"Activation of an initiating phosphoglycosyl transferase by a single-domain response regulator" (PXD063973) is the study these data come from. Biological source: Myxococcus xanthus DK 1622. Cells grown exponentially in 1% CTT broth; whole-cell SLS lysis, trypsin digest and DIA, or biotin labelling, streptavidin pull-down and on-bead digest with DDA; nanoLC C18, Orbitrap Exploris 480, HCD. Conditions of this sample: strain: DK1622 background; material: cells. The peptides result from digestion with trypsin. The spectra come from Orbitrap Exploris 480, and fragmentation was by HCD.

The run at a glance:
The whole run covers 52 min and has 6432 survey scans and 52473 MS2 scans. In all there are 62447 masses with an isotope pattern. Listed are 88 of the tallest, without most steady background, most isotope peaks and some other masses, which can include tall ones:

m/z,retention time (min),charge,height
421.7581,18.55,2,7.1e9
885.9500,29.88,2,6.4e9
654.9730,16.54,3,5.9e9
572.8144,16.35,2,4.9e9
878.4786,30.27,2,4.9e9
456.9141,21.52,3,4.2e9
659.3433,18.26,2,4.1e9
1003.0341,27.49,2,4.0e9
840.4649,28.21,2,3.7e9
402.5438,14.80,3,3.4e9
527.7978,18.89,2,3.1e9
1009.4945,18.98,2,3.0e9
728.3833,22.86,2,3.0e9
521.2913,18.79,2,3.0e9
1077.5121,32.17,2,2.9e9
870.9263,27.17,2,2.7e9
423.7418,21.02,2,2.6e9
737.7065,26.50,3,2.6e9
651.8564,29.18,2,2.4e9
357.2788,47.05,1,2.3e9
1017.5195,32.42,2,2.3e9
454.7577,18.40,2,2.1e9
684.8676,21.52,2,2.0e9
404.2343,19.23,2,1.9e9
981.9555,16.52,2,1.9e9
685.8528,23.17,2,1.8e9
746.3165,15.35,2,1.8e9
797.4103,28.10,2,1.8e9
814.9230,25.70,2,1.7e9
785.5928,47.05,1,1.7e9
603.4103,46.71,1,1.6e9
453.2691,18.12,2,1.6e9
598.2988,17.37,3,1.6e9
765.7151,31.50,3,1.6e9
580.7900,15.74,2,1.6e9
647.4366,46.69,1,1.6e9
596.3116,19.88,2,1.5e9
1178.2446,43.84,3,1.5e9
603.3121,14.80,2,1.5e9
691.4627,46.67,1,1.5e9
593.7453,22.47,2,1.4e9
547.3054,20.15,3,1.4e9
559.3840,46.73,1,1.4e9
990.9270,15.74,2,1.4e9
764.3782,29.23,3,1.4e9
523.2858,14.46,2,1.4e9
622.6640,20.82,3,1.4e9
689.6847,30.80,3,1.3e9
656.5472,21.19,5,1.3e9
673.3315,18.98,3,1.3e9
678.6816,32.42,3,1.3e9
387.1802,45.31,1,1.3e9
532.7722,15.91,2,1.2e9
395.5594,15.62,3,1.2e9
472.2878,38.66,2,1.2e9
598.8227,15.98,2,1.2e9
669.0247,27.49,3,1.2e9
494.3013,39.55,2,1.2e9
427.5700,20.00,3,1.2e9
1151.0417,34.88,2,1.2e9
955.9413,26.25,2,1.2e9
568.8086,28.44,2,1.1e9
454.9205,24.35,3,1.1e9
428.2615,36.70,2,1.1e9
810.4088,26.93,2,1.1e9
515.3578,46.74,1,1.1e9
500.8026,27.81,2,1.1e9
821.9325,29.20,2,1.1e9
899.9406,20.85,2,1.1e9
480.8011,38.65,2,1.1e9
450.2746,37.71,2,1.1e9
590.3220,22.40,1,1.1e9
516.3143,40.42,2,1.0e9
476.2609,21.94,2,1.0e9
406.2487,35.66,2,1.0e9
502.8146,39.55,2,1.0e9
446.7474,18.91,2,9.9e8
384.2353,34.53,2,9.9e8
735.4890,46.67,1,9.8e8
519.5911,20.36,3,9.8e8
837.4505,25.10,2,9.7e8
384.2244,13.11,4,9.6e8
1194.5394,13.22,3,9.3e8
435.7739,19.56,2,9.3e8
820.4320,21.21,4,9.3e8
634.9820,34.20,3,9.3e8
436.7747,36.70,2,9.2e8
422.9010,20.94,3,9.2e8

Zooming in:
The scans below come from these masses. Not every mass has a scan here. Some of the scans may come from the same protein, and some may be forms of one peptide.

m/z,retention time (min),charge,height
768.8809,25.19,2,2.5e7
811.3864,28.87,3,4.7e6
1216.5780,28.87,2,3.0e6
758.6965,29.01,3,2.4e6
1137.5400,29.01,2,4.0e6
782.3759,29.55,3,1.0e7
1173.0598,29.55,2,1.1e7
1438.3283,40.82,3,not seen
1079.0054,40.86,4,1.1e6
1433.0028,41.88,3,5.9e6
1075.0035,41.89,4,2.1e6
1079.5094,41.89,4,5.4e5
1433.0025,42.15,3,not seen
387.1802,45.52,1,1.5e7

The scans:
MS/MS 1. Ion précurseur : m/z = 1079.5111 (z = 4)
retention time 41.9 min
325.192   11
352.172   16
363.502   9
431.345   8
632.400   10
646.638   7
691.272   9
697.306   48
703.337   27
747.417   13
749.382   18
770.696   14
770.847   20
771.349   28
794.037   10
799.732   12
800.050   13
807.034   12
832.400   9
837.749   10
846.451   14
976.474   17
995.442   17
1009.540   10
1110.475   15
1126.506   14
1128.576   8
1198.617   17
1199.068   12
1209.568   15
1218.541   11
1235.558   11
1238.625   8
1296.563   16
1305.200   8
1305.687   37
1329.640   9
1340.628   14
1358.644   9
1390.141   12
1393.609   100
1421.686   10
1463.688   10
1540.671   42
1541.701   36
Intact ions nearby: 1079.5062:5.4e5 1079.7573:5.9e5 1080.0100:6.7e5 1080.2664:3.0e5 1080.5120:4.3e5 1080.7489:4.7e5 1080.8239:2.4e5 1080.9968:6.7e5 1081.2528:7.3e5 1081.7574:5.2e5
First choice: VATAC[Carbamidomethyl]LMTKPGGFSPDYSALSTASLM[Oxidation]VFPWDYEPSTGDAR selected as M+2
Reliability: low, 45%
Lower-ranked matches: VATAC[Carbamidomethyl]LM[Oxidation]TKPGGFSPDYSALSTASLMVFPWDYEPSTGDAR selected as M+2 [very low, 10%]; something unlisted [low, 45%]
Localization is not certain.
Protein: Phosphoribosyl transferase domain protein (MXAN_1075, Q1DDD8), if the peptide is right
Assignments for the first candidate: 703.337: y7+; 352.172: y7++; 995.442: y9+; 1110.475: y10+; 1296.563: y11+; 1393.609: y12+; 697.306: y12++; 1540.671: y13+; 770.847: y13++; 1340.628: y24++; 1421.686: b14+; 325.192: b4-H2O+; 1199.068: b24-NH3++; 691.272: internal PWDYE; 771.349: y13++ iso1

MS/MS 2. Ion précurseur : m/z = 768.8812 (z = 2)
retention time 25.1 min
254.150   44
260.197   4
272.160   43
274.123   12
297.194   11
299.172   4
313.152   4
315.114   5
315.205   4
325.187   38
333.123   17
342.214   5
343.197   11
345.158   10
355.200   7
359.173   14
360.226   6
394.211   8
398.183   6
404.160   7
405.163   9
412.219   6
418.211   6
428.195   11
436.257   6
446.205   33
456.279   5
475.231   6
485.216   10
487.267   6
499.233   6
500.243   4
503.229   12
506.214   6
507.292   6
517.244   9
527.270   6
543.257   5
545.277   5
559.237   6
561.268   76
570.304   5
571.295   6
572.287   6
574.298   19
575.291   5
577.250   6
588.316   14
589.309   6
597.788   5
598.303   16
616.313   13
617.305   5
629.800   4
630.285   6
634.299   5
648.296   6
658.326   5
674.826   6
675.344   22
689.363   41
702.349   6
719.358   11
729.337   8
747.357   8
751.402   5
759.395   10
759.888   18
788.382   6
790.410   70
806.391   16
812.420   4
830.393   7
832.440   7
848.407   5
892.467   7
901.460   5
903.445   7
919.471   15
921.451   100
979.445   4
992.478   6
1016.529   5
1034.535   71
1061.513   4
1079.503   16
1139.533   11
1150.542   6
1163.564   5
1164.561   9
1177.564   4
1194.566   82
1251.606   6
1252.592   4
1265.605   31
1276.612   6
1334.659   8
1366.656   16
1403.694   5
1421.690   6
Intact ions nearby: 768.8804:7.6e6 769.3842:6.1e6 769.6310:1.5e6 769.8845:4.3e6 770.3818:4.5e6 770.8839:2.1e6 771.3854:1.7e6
First choice: VATAC[Carbamidomethyl]LMTKPGGFSP
Reliability: very high, 99%
Protein: Phosphoribosyl transferase domain protein (MXAN_1075, Q1DDD8)
Assignments: 561.268: y6+; 689.363: y7+; 790.410: y8+; 921.451: y9+; 1034.535: y10+; 1194.566: y11+; 597.788: y11++; 1265.605: y12+; 1366.656: y13+; 272.160: b3+; 343.197: b4+; 503.229: b5+; 616.313: b6+; 747.357: b7+; 848.407: b8+; 1334.659: b13+; 1421.690: b14+; 446.205: y5-H2O+; 543.257: y6-H2O+; 903.445: y9-H2O+; 1016.529: y10-H2O+; 674.826: y13-H2O++; 254.150: b3-H2O+; 325.187: b4-H2O+; 485.216: b5-H2O+; 598.303: b6-H2O+; 729.337: b7-H2O+; 830.393: b8-H2O+; 1403.694: b14-H2O+; 702.349: b14-H2O++; 315.205: a4+; 475.231: a5+; 588.316: a6+; 719.358: a7+; 274.123: internal C[Carbamidomethyl]L; 315.114: internal TAC[Carbamidomethyl]-H2O; 333.123: internal TAC[Carbamidomethyl]; 345.158: internal AC[Carbamidomethyl]L; 359.173: internal PGGF; 404.160: internal ATAC[Carbamidomethyl]; 405.163: internal C[Carbamidomethyl]LM; 506.214: internal C[Carbamidomethyl]LMT

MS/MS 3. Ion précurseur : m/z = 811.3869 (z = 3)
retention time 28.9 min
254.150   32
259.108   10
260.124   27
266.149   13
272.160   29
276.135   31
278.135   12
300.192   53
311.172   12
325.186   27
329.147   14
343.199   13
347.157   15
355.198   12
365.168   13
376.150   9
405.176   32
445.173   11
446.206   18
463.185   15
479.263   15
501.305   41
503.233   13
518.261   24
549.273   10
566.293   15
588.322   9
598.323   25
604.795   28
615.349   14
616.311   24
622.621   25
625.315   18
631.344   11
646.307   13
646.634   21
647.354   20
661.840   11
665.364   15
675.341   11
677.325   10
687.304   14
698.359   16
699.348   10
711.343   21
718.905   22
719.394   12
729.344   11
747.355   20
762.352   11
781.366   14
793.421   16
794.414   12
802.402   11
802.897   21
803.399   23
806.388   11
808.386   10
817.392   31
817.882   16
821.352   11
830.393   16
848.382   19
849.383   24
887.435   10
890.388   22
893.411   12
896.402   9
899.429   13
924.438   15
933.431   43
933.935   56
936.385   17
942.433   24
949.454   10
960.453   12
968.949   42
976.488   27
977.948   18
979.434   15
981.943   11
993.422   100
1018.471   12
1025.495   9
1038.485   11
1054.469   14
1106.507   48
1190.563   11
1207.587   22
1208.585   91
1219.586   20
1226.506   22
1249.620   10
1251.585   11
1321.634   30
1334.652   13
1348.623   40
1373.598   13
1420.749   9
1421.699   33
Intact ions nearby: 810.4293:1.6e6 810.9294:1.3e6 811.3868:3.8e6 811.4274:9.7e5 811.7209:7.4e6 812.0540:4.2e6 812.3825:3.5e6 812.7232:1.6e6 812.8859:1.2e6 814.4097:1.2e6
Against scan 2, this peptide measures about 895.39 Da heavier. Recurring here: scan 2's b3+, b4+, b5+, b6+, b7+, b13+ and b14+.
First choice: VATAC[Carbamidomethyl]LMTKPGGFSPDYSALSTAS
Reliability: very high, 99%
Protein: Phosphoribosyl transferase domain protein (MXAN_1075, Q1DDD8)
Assignments: 278.135: y3+; 365.168: y4+; 272.160: b3+; 343.199: b4+; 503.233: b5+; 616.311: b6+; 747.355: b7+; 976.488: b9+; 1334.652: b13+; 1421.699: b14+; 711.343: b14++; 817.392: b16++; 942.433: b18++; 977.948: b19++; 260.124: y3-H2O+; 347.157: y4-H2O+; 781.366: y8-H2O+; 896.402: y9-H2O+; 254.150: b3-H2O+; 325.186: b4-H2O+; 729.344: b7-H2O+; 830.393: b8-H2O+; 808.386: b16-H2O++; 933.431: b18-H2O++; 933.935: b18-NH3++; 968.949: b19-H2O++; 1025.495: b20-H2O++; 376.150: internal PDY; 446.206: internal TAC[Carbamidomethyl]L; 463.185: internal SPDY

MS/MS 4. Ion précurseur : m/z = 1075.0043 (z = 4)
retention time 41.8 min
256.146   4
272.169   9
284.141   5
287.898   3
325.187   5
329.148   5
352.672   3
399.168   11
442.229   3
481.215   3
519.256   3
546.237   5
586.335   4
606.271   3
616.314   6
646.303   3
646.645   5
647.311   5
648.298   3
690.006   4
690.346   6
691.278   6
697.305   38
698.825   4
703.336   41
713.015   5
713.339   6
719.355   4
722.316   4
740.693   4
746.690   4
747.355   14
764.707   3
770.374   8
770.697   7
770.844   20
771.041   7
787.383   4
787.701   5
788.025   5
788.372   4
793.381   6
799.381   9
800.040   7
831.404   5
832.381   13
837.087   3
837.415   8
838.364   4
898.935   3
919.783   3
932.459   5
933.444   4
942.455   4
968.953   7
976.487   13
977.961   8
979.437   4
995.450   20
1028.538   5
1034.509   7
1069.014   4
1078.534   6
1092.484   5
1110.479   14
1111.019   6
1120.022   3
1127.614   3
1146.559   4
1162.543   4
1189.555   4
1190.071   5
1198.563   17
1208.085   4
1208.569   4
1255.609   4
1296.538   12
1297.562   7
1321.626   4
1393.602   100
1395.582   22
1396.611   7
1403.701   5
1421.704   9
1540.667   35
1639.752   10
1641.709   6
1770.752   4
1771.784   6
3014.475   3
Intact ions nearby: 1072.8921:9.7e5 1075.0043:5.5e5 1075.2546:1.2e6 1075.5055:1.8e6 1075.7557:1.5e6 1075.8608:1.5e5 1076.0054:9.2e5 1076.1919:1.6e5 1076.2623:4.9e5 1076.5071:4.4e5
Compared with scan 3, the neutral mass is about 1864.85 Da heavier. Shared peaks include that scan's b6+, b7+, b9+, b14+ and b19++.
First choice: VATAC[Carbamidomethyl]LMTKPGGFSPDYSALSTASLMVFPWDYEPSTGDAR
Reliability: high, 90%
Protein: Phosphoribosyl transferase domain protein (MXAN_1075, Q1DDD8)
Assignments: 519.256: y5+; 703.336: y7+; 832.381: y8+; 995.450: y9+; 1110.479: y10+; 1296.538: y11+; 1393.602: y12+; 697.305: y12++; 1540.667: y13+; 770.844: y13++; 1639.752: y14+; 1770.752: y15+; 616.314: b6+; 747.355: b7+; 976.487: b9+; 1421.704: b14+; 898.935: b17++; 942.455: b18++; 977.961: b19++; 1034.509: b20++; 325.187: b4-H2O+; 1403.701: b14-H2O+; 933.444: b18-H2O++; 968.953: b19-H2O++; 1069.014: b21-H2O++; 1120.022: b22-NH3++; 1198.563: b24-H2O++; 1255.609: b25-NH3++; 256.146: internal PW-CO; 284.141: internal PW; 399.168: internal PWD; 546.237: internal FPWD; 647.311: internal PDYSAL; 691.278: internal PWDYE
Another precursor seems to contribute: VC[Carbamidomethyl]GYIEPLPSDAVQQYEFVDDIVGGSIPR, 3+, precursor 1075.19. Ions: 586.335: y6+; 722.316: b6+; 932.459: b8+; 1028.538: y10+; 1127.614: y11+

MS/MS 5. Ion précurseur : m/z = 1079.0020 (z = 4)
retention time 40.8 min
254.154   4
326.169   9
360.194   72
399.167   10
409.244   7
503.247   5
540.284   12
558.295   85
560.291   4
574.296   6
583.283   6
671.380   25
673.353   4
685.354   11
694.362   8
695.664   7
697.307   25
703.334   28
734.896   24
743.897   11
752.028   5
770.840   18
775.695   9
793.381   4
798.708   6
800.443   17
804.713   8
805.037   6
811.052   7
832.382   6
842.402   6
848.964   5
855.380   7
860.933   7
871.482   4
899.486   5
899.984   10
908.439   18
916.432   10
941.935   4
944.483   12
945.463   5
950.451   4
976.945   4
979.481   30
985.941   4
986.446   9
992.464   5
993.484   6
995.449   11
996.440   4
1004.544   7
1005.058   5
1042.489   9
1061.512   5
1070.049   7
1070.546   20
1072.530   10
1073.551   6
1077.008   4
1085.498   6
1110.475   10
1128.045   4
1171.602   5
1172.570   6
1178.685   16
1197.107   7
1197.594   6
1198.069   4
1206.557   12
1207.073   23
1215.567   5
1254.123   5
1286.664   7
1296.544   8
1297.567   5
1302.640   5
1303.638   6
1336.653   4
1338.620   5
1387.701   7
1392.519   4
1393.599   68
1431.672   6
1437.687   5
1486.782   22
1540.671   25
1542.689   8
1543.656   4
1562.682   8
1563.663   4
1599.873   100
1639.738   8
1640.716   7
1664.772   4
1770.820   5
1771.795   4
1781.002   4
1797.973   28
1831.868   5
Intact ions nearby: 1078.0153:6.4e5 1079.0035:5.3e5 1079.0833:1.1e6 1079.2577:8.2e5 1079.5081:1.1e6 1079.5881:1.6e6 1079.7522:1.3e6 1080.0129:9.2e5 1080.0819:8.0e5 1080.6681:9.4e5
Relative to scan 4, this peptide measures about 15.99 Da heavier. Shared peaks include that scan's y9+, y10+, y11+, y12+, y12++, y13+, y13++ and y14+. Moved by the same mass, divided by the ion's charge: that scan's b14+ to 1437.687, b18++ to 950.451, b19++ to 985.941, b20++ to 1042.489.
First choice: VATAC[Carbamidomethyl]LM[Oxidation]TKPGGFSPDYSALSTASLMVFPWDYEPSTGDAR
Reliability: high, 85%
Lower-ranked matches: something unlisted [very low, 15%]
Protein: Phosphoribosyl transferase domain protein (MXAN_1075, Q1DDD8)
Assignments: 703.334: y7+; 832.382: y8+; 995.449: y9+; 1110.475: y10+; 1296.544: y11+; 1393.599: y12+; 697.307: y12++; 1540.671: y13+; 770.840: y13++; 1639.738: y14+; 1437.687: b14+; 950.451: b18++; 985.941: b19++; 1042.489: b20++; 1215.567: b24++; 254.154: b3-H2O+; 1072.530: b10-NH3+; 1286.664: b13-CH4SO+; 941.935: b18-NH3++; 976.945: b19-H2O++; 1077.008: b21-H2O++; 1206.557: b24-H2O++; 1207.073: b24-NH3++; 399.167: internal PWD
Another precursor seems to contribute: RPEEAPLDAPPLTVLPTPLM, 2+, precursor 1079.09. Ions: 360.194: y3+; 558.295: y5+; 583.283: b5+; 671.380: y6+; 979.481: b9+; 1178.685: y11+; 1486.782: b14+; 1599.873: b15+; 1797.973: b17+

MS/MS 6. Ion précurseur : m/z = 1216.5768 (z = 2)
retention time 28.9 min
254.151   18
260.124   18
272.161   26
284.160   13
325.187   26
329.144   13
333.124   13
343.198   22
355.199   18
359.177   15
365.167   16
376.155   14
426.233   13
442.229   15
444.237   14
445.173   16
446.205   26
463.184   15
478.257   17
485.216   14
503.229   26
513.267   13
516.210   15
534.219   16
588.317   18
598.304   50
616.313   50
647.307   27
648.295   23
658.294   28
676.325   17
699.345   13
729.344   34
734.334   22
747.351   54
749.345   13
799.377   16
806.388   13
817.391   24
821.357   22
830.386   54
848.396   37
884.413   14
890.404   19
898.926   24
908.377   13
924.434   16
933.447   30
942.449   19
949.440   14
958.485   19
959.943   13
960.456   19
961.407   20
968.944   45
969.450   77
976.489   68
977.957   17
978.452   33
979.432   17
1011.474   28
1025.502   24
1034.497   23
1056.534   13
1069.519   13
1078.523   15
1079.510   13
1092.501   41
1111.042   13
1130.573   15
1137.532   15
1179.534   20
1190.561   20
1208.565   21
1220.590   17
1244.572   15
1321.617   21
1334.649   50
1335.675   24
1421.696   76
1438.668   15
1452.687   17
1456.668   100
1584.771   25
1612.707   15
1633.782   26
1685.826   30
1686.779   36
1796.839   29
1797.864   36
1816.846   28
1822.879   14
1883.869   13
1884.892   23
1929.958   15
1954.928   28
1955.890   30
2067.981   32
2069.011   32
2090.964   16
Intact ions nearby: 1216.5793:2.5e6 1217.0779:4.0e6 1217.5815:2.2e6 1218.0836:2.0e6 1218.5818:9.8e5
The same neutral mass as scan 3, at another charge and at about the same time. Shared peaks include that scan's b7+, b9+, b13+, b14+, b16++, b18++, b19++ and y4+.
First choice: VATAC[Carbamidomethyl]LMTKPGGFSPDYSALSTAS
Reliability: very high, 99%
Protein: Phosphoribosyl transferase domain protein (MXAN_1075, Q1DDD8)
Assignments: 365.167: y4+; 478.257: y5+; 799.377: y8+; 1011.474: y10+; 1456.668: y15+; 1584.771: y16+; 1685.826: y17+; 1816.846: y18+; 1929.958: y19+; 272.161: b3+; 343.198: b4+; 503.229: b5+; 616.313: b6+; 747.351: b7+; 848.396: b8+; 976.489: b9+; 1130.573: b11+; 1334.649: b13+; 1421.696: b14+; 1633.782: b16+; 817.391: b16++; 1796.839: b17+; 898.926: b17++; 1883.869: b18+; 942.449: b18++; 1954.928: b19+; 977.957: b19++; 2067.981: b20+; 1034.497: b20++; 260.124: y3-H2O+; 1438.668: y15-H2O+; 254.151: b3-H2O+; 325.187: b4-H2O+; 485.216: b5-H2O+; 598.304: b6-H2O+; 729.344: b7-H2O+; 830.386: b8-H2O+; 958.485: b9-H2O+; 1056.534: b10-NH3+; 890.404: b17-NH3++; 933.447: b18-H2O++; 968.944: b19-H2O++; 969.450: b19-NH3++; 1025.502: b20-H2O++; 1069.519: b21-NH3++; 588.317: a6+; 333.124: internal TAC[Carbamidomethyl]; 446.205: internal TAC[Carbamidomethyl]L; 463.184: internal SPDY; 534.219: internal PDYSA; 647.307: internal PDYSAL; 978.452: b19++ iso1

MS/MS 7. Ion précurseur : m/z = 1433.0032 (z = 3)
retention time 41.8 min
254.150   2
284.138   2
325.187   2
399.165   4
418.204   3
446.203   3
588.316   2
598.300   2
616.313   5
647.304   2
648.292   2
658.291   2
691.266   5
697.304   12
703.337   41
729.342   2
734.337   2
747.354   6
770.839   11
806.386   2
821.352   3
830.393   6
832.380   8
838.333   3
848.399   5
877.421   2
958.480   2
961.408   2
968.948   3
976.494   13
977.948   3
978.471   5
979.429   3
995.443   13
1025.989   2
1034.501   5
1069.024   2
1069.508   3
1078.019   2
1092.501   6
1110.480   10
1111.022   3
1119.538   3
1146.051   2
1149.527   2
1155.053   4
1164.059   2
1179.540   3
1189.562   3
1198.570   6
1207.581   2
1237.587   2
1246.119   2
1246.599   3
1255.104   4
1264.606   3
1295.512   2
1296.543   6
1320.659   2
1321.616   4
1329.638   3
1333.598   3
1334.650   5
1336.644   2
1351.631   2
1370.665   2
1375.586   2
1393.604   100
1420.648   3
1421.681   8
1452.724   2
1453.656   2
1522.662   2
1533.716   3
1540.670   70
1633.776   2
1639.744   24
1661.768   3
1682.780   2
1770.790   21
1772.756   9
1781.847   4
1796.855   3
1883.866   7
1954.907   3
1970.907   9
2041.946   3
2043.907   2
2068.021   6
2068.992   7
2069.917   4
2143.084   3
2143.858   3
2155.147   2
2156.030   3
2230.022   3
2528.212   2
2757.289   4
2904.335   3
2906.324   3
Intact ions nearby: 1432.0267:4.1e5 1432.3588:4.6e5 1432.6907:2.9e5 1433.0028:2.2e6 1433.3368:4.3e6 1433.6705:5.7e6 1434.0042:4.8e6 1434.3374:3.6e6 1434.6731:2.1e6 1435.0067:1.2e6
The same neutral mass as scan 4, in a different charge state and at about the same time. Recurring here: scan 4's y10+, y11+, y12+, y12++, y13+, y13++, y14+ and y15+.
First choice: VATAC[Carbamidomethyl]LMTKPGGFSPDYSALSTASLMVFPWDYEPSTGDAR
Reliability: very high, 99%
Protein: Phosphoribosyl transferase domain protein (MXAN_1075, Q1DDD8)
Assignments: 418.204: y4+; 703.337: y7+; 832.380: y8+; 995.443: y9+; 1110.480: y10+; 1296.543: y11+; 1393.604: y12+; 697.304: y12++; 1540.670: y13+; 770.839: y13++; 1639.744: y14+; 1770.790: y15+; 1970.907: y17+; 2041.946: y18+; 2230.022: y20+; 616.313: b6+; 747.354: b7+; 848.399: b8+; 976.494: b9+; 1334.650: b13+; 1421.681: b14+; 1633.776: b16+; 1796.855: b17+; 1883.866: b18+; 1954.907: b19+; 977.948: b19++; 2068.021: b20+; 1034.501: b20++; 1078.019: b21++; 1164.059: b23++; 1207.581: b24++; 1329.638: b26++; 2757.289: b27+; 1452.724: b28++; 1375.586: y12-H2O+; 1522.662: y13-H2O+; 254.150: b3-H2O+; 325.187: b4-H2O+; 598.300: b6-H2O+; 729.342: b7-H2O+; 830.393: b8-H2O+; 958.480: b9-H2O+; 968.948: b19-H2O++; 1025.989: b20-NH3++; 1069.024: b21-H2O++; 1069.508: b21-NH3++; 1119.538: b22-H2O++; 1155.053: b23-H2O++; 1198.570: b24-H2O++; 1255.104: b25-H2O++; 1370.665: b27-NH3++; 588.316: a6+; 284.138: internal PW; 399.165: internal PWD; 446.203: internal PGGFS; 647.304: internal PDYSAL

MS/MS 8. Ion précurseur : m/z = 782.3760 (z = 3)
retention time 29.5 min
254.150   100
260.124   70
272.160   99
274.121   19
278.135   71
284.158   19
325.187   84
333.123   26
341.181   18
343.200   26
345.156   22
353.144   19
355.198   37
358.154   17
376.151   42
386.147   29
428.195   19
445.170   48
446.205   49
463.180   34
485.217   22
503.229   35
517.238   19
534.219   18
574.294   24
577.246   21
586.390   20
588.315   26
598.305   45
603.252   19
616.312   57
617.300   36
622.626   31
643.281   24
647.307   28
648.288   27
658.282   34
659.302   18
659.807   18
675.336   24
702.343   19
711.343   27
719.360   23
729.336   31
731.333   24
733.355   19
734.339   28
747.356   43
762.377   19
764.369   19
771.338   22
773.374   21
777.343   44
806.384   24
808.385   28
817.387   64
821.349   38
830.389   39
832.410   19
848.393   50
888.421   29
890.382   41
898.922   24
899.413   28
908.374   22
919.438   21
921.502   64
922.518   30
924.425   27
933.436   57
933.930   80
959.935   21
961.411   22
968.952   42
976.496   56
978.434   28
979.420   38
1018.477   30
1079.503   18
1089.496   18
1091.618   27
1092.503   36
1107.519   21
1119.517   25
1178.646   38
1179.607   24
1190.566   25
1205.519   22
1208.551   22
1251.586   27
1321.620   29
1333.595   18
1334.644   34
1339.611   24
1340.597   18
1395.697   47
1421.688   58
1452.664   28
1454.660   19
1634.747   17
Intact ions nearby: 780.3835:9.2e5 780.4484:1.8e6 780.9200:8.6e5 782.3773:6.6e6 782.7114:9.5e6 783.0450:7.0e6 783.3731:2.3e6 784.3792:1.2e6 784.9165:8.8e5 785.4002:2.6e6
Against scan 3, the neutral mass is about 87.03 Da lighter. Recurring here: that scan's b5+, b6+, b7+, b9+, b13+, b14+, b14++ and b16++. Moved by the same mass, divided by the ion's charge: that scan's b18++ to 898.922 (b17++ here), y4+ to 278.135 (y3+ here).
First choice: VATAC[Carbamidomethyl]LMTKPGGFSPDYSALSTA
Reliability: very high, 99%
Protein: Phosphoribosyl transferase domain protein (MXAN_1075, Q1DDD8)
Assignments: 278.135: y3+; 924.425: y9+; 272.160: b3+; 343.200: b4+; 503.229: b5+; 616.312: b6+; 747.356: b7+; 848.393: b8+; 976.496: b9+; 1334.644: b13+; 1421.688: b14+; 711.343: b14++; 817.387: b16++; 898.922: b17++; 260.124: y3-H2O+; 1079.503: y21-NH3++; 254.150: b3-H2O+; 325.187: b4-H2O+; 485.217: b5-H2O+; 598.305: b6-H2O+; 729.336: b7-H2O+; 830.389: b8-H2O+; 702.343: b14-H2O++; 808.385: b16-H2O++; 933.436: b18-H2O++; 933.930: b18-NH3++; 968.952: b19-H2O++; 1119.517: b22-H2O++; 588.315: a6+; 719.360: a7+; 274.121: internal C[Carbamidomethyl]L; 333.123: internal TAC[Carbamidomethyl]; 345.156: internal AC[Carbamidomethyl]L; 376.151: internal PDY; 446.205: internal TAC[Carbamidomethyl]L; 463.180: internal SPDY; 534.219: internal PDYSA; 647.307: internal PDYSAL

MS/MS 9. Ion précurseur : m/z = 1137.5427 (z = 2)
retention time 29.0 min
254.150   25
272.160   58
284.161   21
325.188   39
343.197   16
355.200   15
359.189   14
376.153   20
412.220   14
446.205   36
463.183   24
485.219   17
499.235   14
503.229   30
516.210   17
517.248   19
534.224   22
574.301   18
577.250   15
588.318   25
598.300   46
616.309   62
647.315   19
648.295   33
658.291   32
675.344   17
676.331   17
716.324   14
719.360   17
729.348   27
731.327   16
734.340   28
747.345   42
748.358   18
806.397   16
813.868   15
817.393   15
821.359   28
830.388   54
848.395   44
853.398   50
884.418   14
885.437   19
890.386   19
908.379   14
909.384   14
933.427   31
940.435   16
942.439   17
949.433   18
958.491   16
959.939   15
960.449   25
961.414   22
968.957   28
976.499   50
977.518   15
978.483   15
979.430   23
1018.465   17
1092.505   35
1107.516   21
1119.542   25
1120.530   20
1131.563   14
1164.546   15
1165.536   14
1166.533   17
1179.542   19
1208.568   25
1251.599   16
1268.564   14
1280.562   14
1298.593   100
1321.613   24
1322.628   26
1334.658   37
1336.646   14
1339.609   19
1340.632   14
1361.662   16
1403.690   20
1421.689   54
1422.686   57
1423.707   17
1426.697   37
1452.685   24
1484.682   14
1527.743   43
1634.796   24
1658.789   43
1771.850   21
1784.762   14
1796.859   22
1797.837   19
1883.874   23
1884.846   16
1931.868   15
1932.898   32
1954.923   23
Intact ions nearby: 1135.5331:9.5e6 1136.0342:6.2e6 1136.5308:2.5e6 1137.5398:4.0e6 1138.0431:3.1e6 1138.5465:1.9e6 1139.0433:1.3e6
Against scan 8, this peptide measures about 71.04 Da lighter. Recurring here: that scan's b5+, b6+, b7+, b8+, b9+, b13+, b14+ and b16++. Shifted by that mass: scan 8's y9+ to 853.398 (y8+ here).
First choice: VATAC[Carbamidomethyl]LMTKPGGFSPDYSALST
Reliability: very high, 99%
Protein: Phosphoribosyl transferase domain protein (MXAN_1075, Q1DDD8)
Assignments: 853.398: y8+; 940.435: y9+; 1298.593: y13+; 1426.697: y14+; 1527.743: y15+; 1658.789: y16+; 1771.850: y17+; 1931.868: y18+; 272.160: b3+; 343.197: b4+; 503.229: b5+; 616.309: b6+; 747.345: b7+; 848.395: b8+; 976.499: b9+; 1334.658: b13+; 1421.689: b14+; 817.393: b16++; 1796.859: b17+; 1883.874: b18+; 942.439: b18++; 1954.923: b19+; 1280.562: y13-H2O+; 254.150: b3-H2O+; 325.188: b4-H2O+; 485.219: b5-H2O+; 598.300: b6-H2O+; 729.348: b7-H2O+; 830.388: b8-H2O+; 958.491: b9-H2O+; 1403.690: b14-H2O+; 933.427: b18-H2O++; 968.957: b19-H2O++; 588.318: a6+; 719.360: a7+; 376.153: internal PDY; 446.205: internal TAC[Carbamidomethyl]L; 463.183: internal SPDY; 534.224: internal PDYSA; 1422.686: b14+ iso1

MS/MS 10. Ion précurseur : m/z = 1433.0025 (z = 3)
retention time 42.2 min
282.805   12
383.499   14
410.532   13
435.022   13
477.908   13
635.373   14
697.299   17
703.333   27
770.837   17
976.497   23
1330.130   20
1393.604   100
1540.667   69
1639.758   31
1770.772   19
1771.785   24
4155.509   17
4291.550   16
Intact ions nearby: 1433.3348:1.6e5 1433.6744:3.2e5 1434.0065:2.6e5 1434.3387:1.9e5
The same precursor as scan 7 and at about the same time. Recurring here: that scan's b9+, y7+, y12+, y12++, y13+, y13++, y14+ and y15+.
First choice: VATAC[Carbamidomethyl]LMTKPGGFSPDYSALSTASLMVFPWDYEPSTGDAR
Reliability: low, 60%
Lower-ranked matches: something unlisted [low, 40%]
Protein: Phosphoribosyl transferase domain protein (MXAN_1075, Q1DDD8), if the peptide is right
Assignments: 703.333: y7+; 1393.604: y12+; 697.299: y12++; 1540.667: y13+; 770.837: y13++; 1639.758: y14+; 1770.772: y15+; 976.497: b9+; 1771.785: y15+ iso1

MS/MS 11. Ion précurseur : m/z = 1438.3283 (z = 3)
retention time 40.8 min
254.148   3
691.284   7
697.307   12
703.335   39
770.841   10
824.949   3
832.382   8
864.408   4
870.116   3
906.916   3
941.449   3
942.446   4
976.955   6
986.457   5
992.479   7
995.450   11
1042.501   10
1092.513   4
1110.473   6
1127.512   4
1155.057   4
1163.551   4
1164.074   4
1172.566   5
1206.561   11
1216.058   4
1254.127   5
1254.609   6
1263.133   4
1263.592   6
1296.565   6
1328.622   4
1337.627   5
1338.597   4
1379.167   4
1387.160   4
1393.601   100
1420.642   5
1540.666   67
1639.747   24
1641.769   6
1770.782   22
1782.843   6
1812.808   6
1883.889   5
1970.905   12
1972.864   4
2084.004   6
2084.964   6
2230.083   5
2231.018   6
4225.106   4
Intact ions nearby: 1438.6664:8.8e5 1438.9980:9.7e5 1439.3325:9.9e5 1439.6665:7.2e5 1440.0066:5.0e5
Same neutral mass as scan 5, at another charge and at about the same time. The peaks in common include that scan's y9+, y10+, y11+, y12+, y12++, y13+, y13++ and y14+.
First choice: VATAC[Carbamidomethyl]LM[Oxidation]TKPGGFSPDYSALSTASLMVFPWDYEPSTGDAR
Reliability: high, 90%
Protein: Phosphoribosyl transferase domain protein (MXAN_1075, Q1DDD8)
Assignments: 703.335: y7+; 832.382: y8+; 995.450: y9+; 1110.473: y10+; 1296.565: y11+; 1393.601: y12+; 697.307: y12++; 1540.666: y13+; 770.841: y13++; 1639.747: y14+; 1770.782: y15+; 1883.889: y16+; 942.446: y16++; 864.408: b8+; 992.479: b9+; 1812.808: b17+; 906.916: b17++; 1970.905: b19+; 2084.004: b20+; 1042.501: b20++; 1337.627: b26++; 1387.160: b27++; 254.148: b3-H2O+; 1420.642: b14-NH3+; 976.955: b19-H2O++; 1127.512: b22-H2O++; 1163.551: b23-NH3++; 1206.561: b24-H2O++; 1263.592: b25-NH3++; 1328.622: b26-H2O++

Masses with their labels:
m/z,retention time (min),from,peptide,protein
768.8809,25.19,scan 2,VATAC[Carbamidomethyl]LMTKPGGFSP,Phosphoribosyl transferase domain protein (Q1DDD8)
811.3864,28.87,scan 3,VATAC[Carbamidomethyl]LMTKPGGFSPDYSALSTAS,Phosphoribosyl transferase domain protein (Q1DDD8)
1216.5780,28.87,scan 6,VATAC[Carbamidomethyl]LMTKPGGFSPDYSALSTAS,Phosphoribosyl transferase domain protein (Q1DDD8)
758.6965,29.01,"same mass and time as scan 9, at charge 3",VATAC[Carbamidomethyl]LMTKPGGFSPDYSALST,Phosphoribosyl transferase domain protein (Q1DDD8)
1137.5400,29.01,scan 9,VATAC[Carbamidomethyl]LMTKPGGFSPDYSALST,Phosphoribosyl transferase domain protein (Q1DDD8)
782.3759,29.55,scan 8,VATAC[Carbamidomethyl]LMTKPGGFSPDYSALSTA,Phosphoribosyl transferase domain protein (Q1DDD8)
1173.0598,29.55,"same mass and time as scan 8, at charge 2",VATAC[Carbamidomethyl]LMTKPGGFSPDYSALSTA,Phosphoribosyl transferase domain protein (Q1DDD8)
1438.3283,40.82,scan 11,VATAC[Carbamidomethyl]LM[Oxidation]TKPGGFSPDYSALSTASLMVFPWDYEPSTGDAR,Phosphoribosyl transferase domain protein (Q1DDD8)
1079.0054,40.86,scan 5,VATAC[Carbamidomethyl]LM[Oxidation]TKPGGFSPDYSALSTASLMVFPWDYEPSTGDAR,Phosphoribosyl transferase domain protein (Q1DDD8)
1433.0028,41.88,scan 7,VATAC[Carbamidomethyl]LMTKPGGFSPDYSALSTASLMVFPWDYEPSTGDAR,Phosphoribosyl transferase domain protein (Q1DDD8)
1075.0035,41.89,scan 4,VATAC[Carbamidomethyl]LMTKPGGFSPDYSALSTASLMVFPWDYEPSTGDAR,Phosphoribosyl transferase domain protein (Q1DDD8)
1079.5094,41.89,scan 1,VATAC[Carbamidomethyl]LMTKPGGFSPDYSALSTASLM[Oxidation]VFPWDYEPSTGDAR selected as M+2 (only a guess),"Phosphoribosyl transferase domain protein (Q1DDD8), if the peptide is right"
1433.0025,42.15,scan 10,VATAC[Carbamidomethyl]LMTKPGGFSPDYSALSTASLMVFPWDYEPSTGDAR (uncertain),"Phosphoribosyl transferase domain protein (Q1DDD8), if the peptide is right"
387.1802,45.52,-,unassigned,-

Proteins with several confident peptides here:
- Scans 2, 3, 4, 5, 6, 7, 8, 9 and 11: 5 peptides of Phosphoribosyl transferase domain protein (MXAN_1075, Q1DDD8). These scans cover residues 198-237 of its 247 residues. Scans 1 and 10 may belong here too.